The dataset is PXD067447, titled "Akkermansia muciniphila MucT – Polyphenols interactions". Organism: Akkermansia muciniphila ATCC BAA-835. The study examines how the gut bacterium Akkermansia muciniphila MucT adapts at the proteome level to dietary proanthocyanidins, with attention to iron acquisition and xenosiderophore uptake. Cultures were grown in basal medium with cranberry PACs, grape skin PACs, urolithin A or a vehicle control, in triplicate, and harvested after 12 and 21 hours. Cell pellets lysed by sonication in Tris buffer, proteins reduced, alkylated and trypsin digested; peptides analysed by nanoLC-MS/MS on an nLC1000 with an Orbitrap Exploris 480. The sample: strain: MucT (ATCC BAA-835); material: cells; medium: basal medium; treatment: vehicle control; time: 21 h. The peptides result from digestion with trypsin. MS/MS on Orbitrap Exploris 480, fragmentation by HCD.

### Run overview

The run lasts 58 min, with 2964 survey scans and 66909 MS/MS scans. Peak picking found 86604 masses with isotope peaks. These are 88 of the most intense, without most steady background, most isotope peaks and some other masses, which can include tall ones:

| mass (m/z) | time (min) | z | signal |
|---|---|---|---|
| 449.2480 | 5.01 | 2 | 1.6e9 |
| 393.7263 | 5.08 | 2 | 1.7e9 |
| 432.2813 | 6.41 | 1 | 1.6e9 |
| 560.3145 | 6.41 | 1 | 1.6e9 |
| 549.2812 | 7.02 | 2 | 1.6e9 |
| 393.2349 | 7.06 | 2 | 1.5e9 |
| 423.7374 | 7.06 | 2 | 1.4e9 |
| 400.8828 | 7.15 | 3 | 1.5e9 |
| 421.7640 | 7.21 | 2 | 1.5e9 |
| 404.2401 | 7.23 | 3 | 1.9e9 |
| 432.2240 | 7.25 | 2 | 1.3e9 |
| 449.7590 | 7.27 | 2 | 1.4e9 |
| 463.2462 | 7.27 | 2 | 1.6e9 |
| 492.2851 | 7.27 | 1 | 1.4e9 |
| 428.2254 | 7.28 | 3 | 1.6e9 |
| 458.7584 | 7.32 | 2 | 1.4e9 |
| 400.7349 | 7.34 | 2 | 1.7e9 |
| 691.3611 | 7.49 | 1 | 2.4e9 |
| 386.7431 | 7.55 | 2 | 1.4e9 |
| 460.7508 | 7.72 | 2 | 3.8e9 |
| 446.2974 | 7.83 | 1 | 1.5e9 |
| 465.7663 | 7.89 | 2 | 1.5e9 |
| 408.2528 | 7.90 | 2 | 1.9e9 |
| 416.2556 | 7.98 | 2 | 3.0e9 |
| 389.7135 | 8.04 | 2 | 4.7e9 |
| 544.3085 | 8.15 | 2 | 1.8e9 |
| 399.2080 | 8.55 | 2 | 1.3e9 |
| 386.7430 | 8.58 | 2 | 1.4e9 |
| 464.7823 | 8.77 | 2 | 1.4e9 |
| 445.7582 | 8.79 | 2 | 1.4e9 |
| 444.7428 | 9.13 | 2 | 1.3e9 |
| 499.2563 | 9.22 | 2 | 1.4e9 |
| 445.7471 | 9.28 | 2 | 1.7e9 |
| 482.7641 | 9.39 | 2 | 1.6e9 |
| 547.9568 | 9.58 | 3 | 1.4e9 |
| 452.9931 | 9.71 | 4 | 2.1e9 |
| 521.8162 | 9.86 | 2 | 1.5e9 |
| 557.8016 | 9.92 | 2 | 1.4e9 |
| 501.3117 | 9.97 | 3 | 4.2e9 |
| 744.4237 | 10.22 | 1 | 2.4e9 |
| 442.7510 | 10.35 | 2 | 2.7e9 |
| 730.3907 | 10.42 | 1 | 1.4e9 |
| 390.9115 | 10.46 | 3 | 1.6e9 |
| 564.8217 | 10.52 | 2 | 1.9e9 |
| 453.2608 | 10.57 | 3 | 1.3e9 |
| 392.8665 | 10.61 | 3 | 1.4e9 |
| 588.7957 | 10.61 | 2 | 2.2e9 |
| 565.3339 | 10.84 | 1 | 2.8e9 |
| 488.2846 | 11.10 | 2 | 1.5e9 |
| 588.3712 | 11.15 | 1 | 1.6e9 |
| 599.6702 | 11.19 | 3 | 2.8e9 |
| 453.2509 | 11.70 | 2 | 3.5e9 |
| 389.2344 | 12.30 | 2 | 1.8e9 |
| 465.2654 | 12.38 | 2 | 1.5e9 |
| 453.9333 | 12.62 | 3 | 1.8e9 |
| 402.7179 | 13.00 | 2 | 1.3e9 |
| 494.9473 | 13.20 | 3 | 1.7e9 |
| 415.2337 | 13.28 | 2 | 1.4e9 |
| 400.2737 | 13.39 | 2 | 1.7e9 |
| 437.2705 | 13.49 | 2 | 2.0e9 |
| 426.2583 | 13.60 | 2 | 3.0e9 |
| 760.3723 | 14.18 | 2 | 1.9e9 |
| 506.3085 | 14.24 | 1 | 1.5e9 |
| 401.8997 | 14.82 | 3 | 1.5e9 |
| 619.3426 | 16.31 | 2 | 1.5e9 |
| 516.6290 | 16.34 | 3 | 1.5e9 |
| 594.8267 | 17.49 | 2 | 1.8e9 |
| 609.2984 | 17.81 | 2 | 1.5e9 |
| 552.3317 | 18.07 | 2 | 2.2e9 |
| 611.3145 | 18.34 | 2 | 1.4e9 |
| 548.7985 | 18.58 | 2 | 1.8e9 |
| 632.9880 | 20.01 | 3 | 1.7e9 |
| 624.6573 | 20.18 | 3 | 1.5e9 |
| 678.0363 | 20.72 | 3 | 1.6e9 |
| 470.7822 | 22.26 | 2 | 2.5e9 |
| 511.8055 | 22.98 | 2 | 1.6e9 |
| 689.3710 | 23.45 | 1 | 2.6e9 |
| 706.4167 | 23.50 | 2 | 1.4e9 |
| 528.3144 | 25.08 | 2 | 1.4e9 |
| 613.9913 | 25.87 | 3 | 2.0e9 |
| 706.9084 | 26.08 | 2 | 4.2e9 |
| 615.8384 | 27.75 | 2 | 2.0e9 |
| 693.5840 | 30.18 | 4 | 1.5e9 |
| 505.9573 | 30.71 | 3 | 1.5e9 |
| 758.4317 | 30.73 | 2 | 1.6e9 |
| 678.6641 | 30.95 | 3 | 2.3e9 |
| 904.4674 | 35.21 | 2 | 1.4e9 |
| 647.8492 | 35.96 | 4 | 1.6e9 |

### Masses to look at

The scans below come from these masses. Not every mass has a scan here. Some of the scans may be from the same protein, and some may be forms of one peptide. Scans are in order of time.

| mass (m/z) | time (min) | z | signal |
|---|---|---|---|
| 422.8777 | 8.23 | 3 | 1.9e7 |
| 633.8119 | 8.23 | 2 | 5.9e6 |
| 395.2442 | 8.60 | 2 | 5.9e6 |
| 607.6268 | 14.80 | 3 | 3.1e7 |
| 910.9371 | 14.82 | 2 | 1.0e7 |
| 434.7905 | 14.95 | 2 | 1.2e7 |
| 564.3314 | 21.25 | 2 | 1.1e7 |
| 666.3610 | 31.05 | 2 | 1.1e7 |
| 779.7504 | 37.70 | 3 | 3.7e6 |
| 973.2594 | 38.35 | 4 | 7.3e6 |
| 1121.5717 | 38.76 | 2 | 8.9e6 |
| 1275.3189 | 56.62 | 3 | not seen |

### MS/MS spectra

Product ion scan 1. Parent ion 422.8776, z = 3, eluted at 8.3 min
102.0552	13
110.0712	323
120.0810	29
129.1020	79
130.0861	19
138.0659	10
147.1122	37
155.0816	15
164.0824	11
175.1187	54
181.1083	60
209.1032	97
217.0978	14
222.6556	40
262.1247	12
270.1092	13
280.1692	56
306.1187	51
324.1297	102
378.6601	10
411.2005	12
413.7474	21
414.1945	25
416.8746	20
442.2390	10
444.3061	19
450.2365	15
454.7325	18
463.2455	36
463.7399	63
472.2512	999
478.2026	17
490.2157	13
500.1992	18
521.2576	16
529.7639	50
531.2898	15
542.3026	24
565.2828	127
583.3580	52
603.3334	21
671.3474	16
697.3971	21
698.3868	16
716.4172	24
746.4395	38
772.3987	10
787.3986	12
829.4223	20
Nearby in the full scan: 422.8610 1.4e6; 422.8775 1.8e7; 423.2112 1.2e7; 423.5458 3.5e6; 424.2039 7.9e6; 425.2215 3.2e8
Plausible peptides:
  HADPGTEDRLR | very high
Protein: MmcQ/YjbR family DNA-binding protein (Amuc_0880, B2UQH8)
Peak labels:
imm. E: 102.06
imm. H: 110.07
internal-PG: 155.08
y1: 175.12
a2: 181.11
b2: 209.10
y3^2+: 222.66
internal-DPG: 270.11
y4^2+: 280.17
b3-H2O: 306.12
b3: 324.13
parent-H2O^3+: 416.87
y3: 444.31
y8-H2O^2+: 463.25
y8-NH3^2+: 463.74
y8^2+: 472.25
b5: 478.20
b9^2+: 490.22
internal-PGTED: 500.20
y9^2+: 529.76
y4-NH3: 542.30
y10^2+: 565.28
y5-NH3: 671.35
y6-NH3: 772.40
y7-NH3: 829.42

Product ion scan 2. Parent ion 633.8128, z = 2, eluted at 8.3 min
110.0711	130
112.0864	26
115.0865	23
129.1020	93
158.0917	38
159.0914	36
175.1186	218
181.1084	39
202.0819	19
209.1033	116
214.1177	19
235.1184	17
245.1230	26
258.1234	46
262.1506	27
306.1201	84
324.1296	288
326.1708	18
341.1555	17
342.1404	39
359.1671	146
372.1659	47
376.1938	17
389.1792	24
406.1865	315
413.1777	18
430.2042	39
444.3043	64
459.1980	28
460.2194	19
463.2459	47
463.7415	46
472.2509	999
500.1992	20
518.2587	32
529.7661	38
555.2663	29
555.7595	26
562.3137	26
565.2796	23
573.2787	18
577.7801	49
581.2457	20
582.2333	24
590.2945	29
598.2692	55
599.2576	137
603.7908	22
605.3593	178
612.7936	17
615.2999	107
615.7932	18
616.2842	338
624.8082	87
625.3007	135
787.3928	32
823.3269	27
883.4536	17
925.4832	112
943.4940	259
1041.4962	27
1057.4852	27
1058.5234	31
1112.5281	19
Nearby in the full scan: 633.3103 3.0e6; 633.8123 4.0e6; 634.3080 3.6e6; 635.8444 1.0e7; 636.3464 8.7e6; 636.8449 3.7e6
The same neutral mass as scan 1, in a different charge state and at about the same time. Shared peaks include that scan's b2, b3, y1, y3, y8^2+, y9^2+ and y10^2+.
Plausible peptides:
  HADPGTEDRLR | very high
Protein: MmcQ/YjbR family DNA-binding protein (Amuc_0880, B2UQH8)
Peak labels:
imm. H: 110.07
imm. R-NH3: 112.09
y1-NH3: 158.09
y1: 175.12
a2: 181.11
b2: 209.10
b3-H2O: 306.12
b3: 324.13
y3: 444.30
y8-H2O^2+: 463.25
y8-NH3^2+: 463.74
y8^2+: 472.25
internal-PGTED: 500.20
y9^2+: 529.77
y10^2+: 565.28
parent-H2O^2+: 624.81
parent-NH3^2+: 625.30
b8: 823.33
y8-H2O: 925.48
y8: 943.49
y9-NH3: 1041.50
y9: 1058.52
y10-NH3: 1112.53

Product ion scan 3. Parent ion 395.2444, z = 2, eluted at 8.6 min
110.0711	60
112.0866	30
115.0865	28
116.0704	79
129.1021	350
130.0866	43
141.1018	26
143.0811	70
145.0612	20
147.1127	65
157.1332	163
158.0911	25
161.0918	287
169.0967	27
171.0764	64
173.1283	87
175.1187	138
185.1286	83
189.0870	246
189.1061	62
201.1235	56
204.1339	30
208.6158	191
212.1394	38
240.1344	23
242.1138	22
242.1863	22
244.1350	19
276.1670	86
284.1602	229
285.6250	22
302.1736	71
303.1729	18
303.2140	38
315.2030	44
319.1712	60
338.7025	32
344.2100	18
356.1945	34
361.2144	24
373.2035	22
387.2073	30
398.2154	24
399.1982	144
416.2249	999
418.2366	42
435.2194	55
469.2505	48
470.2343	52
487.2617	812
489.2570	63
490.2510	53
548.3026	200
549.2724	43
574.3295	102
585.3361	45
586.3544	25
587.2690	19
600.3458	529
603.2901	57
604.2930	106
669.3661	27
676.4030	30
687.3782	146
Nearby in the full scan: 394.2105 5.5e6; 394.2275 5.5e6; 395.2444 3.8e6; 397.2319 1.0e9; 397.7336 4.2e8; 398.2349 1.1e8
Plausible peptides:
  LKLGGSSK | high
Protein: MmcQ/YjbR family DNA-binding protein (Amuc_0880, B2UQH8)
Peak labels:
y1-H2O: 129.10
y1-NH3: 130.09
y1: 147.11
b2: 242.19
y7^2+: 338.70
y5: 435.22
y6: 548.30
y7: 676.40

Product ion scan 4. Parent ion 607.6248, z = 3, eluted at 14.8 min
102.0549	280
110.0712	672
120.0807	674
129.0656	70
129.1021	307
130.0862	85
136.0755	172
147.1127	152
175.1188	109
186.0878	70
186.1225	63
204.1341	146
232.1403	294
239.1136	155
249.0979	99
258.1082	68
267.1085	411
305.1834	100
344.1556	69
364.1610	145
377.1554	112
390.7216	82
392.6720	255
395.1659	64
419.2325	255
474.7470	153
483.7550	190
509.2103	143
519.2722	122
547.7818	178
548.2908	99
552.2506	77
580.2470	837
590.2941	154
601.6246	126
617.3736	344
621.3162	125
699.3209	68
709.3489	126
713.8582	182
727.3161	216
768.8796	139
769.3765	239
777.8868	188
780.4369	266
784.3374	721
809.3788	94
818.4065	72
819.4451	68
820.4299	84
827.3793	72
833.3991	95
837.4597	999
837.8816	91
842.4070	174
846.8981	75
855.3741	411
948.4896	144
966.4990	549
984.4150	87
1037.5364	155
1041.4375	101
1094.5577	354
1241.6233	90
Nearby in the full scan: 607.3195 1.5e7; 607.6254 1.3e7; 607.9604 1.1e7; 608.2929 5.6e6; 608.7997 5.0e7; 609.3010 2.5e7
Plausible peptides:
  HEQGGAFGAEGYGRVTGK | high
Protein: Acetolactate synthase (Amuc_1650, B2UM25)
Peak labels:
imm. E: 102.05
imm. H: 110.07
imm. F: 120.08
internal-GA: 129.07
y1-H2O: 129.10
y1-NH3: 130.09
imm. Y: 136.08
y1: 147.11
internal-QG: 186.09
y2-H2O: 186.12
y2: 204.13
a2: 239.11
b2-H2O: 249.10
internal-EQ: 258.11
b2: 267.11
y3: 305.18
b7^2+: 364.16
b3-H2O: 377.16
y7^2+: 390.72
b8^2+: 392.67
b3: 395.17
y8^2+: 419.23
y9-H2O^2+: 474.75
y9^2+: 483.76
b5: 509.21
y10^2+: 519.27
y11^2+: 547.78
a6: 552.25
b6: 580.25
parent-H2O^3+: 601.62
y6: 617.37
y12^2+: 621.32
a7: 699.32
y15^2+: 713.86
b7: 727.32
y16-H2O^2+: 768.88
y16-NH3^2+: 769.38
y16^2+: 777.89
y7: 780.44
b8: 784.34
b16^2+: 809.38
y8-H2O: 819.45
y8-NH3: 820.43
a9: 827.38
y17-H2O^2+: 833.40
y8: 837.46
b17^2+: 837.88
y17^2+: 842.41
b9: 855.37
y9-H2O: 948.49
y9: 966.50
b10: 984.42
y10: 1037.54
b11: 1041.44
y11: 1094.56
y12: 1241.62

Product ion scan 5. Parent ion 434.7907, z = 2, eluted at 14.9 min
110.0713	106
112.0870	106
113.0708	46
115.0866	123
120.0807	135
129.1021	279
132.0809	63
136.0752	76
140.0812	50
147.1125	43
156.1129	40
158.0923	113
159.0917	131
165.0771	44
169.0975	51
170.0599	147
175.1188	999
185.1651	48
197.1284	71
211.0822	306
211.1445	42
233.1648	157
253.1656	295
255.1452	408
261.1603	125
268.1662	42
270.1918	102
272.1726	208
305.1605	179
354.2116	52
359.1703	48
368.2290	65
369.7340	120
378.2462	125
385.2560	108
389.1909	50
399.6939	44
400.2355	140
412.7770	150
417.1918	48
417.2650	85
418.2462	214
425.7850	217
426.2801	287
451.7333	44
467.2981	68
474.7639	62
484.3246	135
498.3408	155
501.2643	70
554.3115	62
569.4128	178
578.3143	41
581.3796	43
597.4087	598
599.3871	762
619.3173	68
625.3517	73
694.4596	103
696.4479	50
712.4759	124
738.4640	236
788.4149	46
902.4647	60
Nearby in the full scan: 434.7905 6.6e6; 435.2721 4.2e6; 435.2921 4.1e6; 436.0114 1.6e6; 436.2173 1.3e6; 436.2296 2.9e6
Plausible peptides:
  IRTILPR | very high
Protein: Acetolactate synthase (Amuc_1650, B2UM25)
Peak labels:
imm. R-NH3: 112.09
y1-NH3: 158.09
y1: 175.12
internal-LP: 211.14
b2-NH3: 253.17
y2-NH3: 255.15
b2: 270.19
y2: 272.17
b3-NH3: 354.21
y3-NH3: 368.23
y6-NH3^2+: 369.73
y6^2+: 378.25
y3: 385.26
parent-H2O^2+: 425.79
parent-NH3^2+: 426.28
b4-NH3: 467.30
b4: 484.32
y4: 498.34
a5: 569.41
y5-H2O: 581.38
b5: 597.41
y5: 599.39
b6: 694.46
y6-NH3: 738.46

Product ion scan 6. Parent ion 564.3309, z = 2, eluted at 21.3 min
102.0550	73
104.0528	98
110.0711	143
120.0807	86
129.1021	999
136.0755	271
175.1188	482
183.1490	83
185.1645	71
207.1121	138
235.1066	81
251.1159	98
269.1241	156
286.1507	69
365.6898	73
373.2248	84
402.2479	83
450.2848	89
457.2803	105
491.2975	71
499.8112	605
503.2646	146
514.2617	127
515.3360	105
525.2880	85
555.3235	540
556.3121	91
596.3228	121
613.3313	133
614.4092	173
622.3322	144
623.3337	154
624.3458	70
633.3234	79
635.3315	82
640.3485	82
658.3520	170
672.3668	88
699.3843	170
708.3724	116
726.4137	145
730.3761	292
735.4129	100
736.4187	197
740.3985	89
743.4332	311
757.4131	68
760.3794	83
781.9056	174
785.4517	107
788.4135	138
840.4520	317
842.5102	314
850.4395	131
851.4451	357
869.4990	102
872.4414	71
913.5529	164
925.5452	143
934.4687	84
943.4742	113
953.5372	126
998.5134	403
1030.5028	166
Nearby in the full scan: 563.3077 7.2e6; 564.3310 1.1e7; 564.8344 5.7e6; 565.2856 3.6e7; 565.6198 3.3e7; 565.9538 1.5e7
Plausible peptides:
  ERVEVLNLR | very high
Protein: MmcQ/YjbR family DNA-binding protein (Amuc_0880, B2UQH8)
Peak labels:
a1: 102.06
y1: 175.12
b2-NH3: 269.12
b2: 286.15
y3: 402.25
y8-NH3^2+: 491.30
y8^2+: 499.81
b4: 514.26
y4: 515.34
parent-H2O^2+: 555.32
b5: 613.33
y5: 614.41
b6: 726.41
y6: 743.43
b7: 840.45
y7: 842.51
a8: 925.55
b8: 953.54
Looks chimeric with: KFDIGDFKR [z=2] - y3 450.28, y5 622.33, y6 735.41, y7 850.44

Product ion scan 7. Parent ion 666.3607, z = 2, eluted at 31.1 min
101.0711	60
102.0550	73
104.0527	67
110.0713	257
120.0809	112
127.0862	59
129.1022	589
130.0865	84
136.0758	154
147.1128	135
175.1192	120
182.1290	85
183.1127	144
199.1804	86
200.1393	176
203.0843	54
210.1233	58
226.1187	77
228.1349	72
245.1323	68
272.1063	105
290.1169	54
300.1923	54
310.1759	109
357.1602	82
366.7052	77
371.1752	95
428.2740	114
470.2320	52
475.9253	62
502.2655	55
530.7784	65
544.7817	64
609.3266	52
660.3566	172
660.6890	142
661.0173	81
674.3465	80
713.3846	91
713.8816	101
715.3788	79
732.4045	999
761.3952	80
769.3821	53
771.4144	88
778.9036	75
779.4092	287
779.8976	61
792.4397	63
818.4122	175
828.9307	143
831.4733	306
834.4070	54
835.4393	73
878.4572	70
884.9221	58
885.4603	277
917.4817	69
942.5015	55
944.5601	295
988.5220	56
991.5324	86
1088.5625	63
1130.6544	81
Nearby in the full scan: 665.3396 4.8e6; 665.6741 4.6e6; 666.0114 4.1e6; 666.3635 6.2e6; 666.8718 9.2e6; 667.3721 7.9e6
Plausible peptides:
  LMVAVGPSPFSAR | high
Protein: histidine kinase (Amuc_0827, B2UQC5)
Peak labels:
imm. M: 104.05
imm. F: 120.08
y1: 175.12
b2: 245.13
y7: 761.40
y8: 818.41
y9: 917.48
y10: 988.52

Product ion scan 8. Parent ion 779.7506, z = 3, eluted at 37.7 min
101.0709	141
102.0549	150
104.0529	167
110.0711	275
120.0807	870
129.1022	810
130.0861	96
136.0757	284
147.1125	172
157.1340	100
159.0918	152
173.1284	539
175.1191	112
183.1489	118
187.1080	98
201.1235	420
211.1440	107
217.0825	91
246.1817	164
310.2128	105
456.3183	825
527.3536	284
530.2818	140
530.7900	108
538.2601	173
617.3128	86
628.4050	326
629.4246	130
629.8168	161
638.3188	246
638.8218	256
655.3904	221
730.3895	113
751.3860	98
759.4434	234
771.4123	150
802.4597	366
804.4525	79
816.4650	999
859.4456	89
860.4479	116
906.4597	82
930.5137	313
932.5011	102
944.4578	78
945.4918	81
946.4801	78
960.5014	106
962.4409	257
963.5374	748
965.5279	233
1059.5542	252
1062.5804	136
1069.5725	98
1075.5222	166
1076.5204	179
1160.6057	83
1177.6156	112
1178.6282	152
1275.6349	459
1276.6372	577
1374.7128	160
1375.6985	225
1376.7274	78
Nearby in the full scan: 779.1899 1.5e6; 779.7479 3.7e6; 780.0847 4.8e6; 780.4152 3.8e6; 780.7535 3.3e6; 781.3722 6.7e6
Plausible peptides:
  SLIGRGAFQETDVFGMTAPIVK | very high
Protein: Acetolactate synthase (Amuc_1650, B2UM25)
Peak labels:
imm. Q: 101.07
imm. E: 102.05
imm. M: 104.05
imm. F: 120.08
y1-H2O: 129.10
y1-NH3: 130.09
y1: 147.11
a2: 173.13
internal-PI-CO: 183.15
b2: 201.12
internal-PI: 211.14
internal-TD: 217.08
y2: 246.18
internal-PIV: 310.21
y4: 456.32
y5: 527.35
b10^2+: 530.28
y6: 628.41
b12^2+: 638.32
b12^2+ M+1: 638.82
b7: 655.39
y7: 759.44
b8: 802.46
y8: 816.47
b9: 930.51
y9: 963.54
b10: 1059.55
b11: 1160.61
y11: 1177.62
y11 M+1: 1178.63
b12: 1275.63
b12 M+1: 1276.64
b13: 1374.71

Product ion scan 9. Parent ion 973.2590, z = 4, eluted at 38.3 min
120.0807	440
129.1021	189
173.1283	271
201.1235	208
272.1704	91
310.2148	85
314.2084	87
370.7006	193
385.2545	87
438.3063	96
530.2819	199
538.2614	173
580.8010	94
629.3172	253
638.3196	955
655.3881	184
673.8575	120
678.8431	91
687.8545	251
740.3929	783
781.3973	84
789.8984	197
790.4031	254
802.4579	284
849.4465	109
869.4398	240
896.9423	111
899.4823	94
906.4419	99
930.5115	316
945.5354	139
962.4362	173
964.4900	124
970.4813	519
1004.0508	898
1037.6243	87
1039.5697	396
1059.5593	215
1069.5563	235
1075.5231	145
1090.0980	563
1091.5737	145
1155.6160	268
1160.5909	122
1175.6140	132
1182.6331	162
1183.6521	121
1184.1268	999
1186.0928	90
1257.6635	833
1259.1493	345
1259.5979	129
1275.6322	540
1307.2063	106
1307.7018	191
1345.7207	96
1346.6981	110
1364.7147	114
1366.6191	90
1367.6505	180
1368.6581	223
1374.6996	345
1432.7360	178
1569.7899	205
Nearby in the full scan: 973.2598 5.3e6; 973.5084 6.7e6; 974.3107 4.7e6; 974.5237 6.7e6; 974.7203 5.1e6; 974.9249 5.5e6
Compared with scan 8, the neutral mass is about 1552.78 Da heavier. The peaks in common include scan 8's b7, b8, b9, b10, b10^2+, b12, b12^2+ and b13.
Plausible peptides:
  SLIGRGAFQETDVFGM(+15.99)TAPIVKHSYLVTDPEELPR | high
Protein: a variant or close relative of Acetolactate synthase (Amuc_1650, B2UM25)
Peak labels:
imm. F: 120.08
a2: 173.13
b2: 201.12
y2: 272.17
internal-PIV: 310.21
b3: 314.21
y6^2+: 370.70
y3: 385.25
internal-PIVK: 438.31
b10^2+: 530.28
b11^2+: 580.80
b12-H2O^2+: 629.32
b12^2+: 638.32
b7: 655.39
b13-H2O^2+: 678.84
b13^2+: 687.85
y6: 740.39
b15^2+: 789.90
y21^3+: 790.40
b8: 802.46
b9: 930.51
b10: 1059.56
b12: 1275.63
a13: 1346.70
b13: 1374.70

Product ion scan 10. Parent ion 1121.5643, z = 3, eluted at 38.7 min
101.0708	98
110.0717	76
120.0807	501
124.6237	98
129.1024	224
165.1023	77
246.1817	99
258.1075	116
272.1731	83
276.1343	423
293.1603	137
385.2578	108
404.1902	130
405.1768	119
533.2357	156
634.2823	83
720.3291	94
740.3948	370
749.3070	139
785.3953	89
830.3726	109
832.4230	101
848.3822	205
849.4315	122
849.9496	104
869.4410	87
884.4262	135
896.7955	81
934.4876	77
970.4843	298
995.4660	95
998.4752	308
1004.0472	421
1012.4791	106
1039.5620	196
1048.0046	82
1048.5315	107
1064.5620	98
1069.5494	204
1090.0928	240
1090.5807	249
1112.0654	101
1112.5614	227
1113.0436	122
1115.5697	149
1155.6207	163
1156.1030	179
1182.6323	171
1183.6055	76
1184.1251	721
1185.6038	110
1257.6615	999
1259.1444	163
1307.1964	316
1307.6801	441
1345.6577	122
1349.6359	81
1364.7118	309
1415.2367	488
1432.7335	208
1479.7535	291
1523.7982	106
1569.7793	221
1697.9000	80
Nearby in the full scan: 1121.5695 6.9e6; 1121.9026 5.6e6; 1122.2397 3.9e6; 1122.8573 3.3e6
Plausible peptides:
  GAFQETDVFGMTAPIVKHSYLVTEPEELPR as its M+1 isotope | very high
Protein: Acetolactate synthase (Amuc_1650, B2UM25)
Peak labels:
a2: 101.07
imm. H: 110.07
imm. F: 120.08
internal-QE: 258.11
y2: 272.17
b3: 276.13
y3: 385.26
b4: 404.19
internal-FQE: 405.18
b5: 533.24
b6: 634.28
y6: 740.39
b7: 749.31
y13^2+: 785.40
b8-H2O: 830.37
b8: 848.38
y14^2+: 849.43
y7: 869.44
y8: 970.48
b9: 995.47
y17^2+: 1004.05
y18^2+: 1039.56
y9: 1069.55
y19^2+: 1090.09
parent-NH3^3+: 1115.57
y20^2+: 1155.62
y10: 1182.63
y21^2+: 1184.13
y22^2+: 1257.66
y23^2+: 1307.20
y24^2+: 1364.71
y25^2+: 1415.24
y12: 1432.73
y26^2+: 1479.75
y13: 1569.78
y14: 1697.90

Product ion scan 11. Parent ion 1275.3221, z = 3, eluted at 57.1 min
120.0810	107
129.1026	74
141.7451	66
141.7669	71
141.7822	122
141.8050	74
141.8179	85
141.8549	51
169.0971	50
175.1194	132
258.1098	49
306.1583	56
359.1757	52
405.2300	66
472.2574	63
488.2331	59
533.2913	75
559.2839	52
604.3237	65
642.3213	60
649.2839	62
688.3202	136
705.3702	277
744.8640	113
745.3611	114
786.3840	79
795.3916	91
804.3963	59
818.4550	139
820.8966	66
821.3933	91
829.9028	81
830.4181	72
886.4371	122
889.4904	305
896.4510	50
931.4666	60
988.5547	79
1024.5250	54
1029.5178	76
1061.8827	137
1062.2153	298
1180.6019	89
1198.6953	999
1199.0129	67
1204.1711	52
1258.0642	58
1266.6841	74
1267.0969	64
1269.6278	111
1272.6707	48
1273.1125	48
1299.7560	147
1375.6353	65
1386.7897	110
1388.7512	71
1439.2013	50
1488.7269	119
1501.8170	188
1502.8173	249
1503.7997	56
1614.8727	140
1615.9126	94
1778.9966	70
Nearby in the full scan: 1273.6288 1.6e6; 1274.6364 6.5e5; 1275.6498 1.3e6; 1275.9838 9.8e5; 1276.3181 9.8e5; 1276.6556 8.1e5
Plausible peptides:
  VGVCISTSGPGATNMITSIADAYLDSTPLVAITAQVMR | very high
Protein: Acetolactate synthase (Amuc_1650, B2UM25)
Peak labels:
a2: 129.10
y1: 175.12
internal-ADA: 258.11
y2: 306.16
b4: 359.18
y3: 405.23
b5: 472.26
y4: 533.29
b6: 559.28
y5: 604.32
b7-H2O: 642.32
y6: 705.37
b9-H2O: 786.38
b9: 804.40
y7: 818.46
y8: 889.49
y9: 988.55
b12: 1029.52
y11: 1198.70
parent-NH3^3+: 1269.63
y12: 1299.76
b15: 1375.64
y13: 1386.79
b16: 1488.73
y14: 1501.82
y14 M+1: 1502.82
y15: 1614.87

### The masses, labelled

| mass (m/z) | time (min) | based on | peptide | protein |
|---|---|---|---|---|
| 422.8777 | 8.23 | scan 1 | HADPGTEDRLR | MmcQ/YjbR family DNA-binding protein (B2UQH8) |
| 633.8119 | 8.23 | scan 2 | HADPGTEDRLR | MmcQ/YjbR family DNA-binding protein (B2UQH8) |
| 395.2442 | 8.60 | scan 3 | LKLGGSSK | MmcQ/YjbR family DNA-binding protein (B2UQH8) |
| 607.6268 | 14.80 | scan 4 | HEQGGAFGAEGYGRVTGK | Acetolactate synthase (B2UM25) |
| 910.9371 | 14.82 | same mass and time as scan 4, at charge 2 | HEQGGAFGAEGYGRVTGK | Acetolactate synthase (B2UM25) |
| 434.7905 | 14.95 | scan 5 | IRTILPR | Acetolactate synthase (B2UM25) |
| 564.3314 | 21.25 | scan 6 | ERVEVLNLR | MmcQ/YjbR family DNA-binding protein (B2UQH8) |
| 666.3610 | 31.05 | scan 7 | LMVAVGPSPFSAR | histidine kinase (B2UQC5) |
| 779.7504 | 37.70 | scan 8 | SLIGRGAFQETDVFGMTAPIVK | Acetolactate synthase (B2UM25) |
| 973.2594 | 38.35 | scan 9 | SLIGRGAFQETDVFGM(+15.99)TAPIVKHSYLVTDPEELPR | a variant or close relative of Acetolactate synthase (B2UM25) |
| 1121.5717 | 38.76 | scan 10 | GAFQETDVFGMTAPIVKHSYLVTEPEELPR as its M+1 isotope | Acetolactate synthase (B2UM25) |
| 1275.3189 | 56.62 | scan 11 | VGVCISTSGPGATNMITSIADAYLDSTPLVAITAQVMR | Acetolactate synthase (B2UM25) |

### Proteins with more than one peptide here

- Scans 1, 2, 3 and 6: 3 peptides of MmcQ/YjbR family DNA-binding protein (Amuc_0880, B2UQH8). These scans cover residues 79-89 and 165-181 of its 234 residues.
- Scans 4, 5, 8, 9, 10 and 11: 6 peptides of Acetolactate synthase (Amuc_1650, B2UM25) or of its close relatives.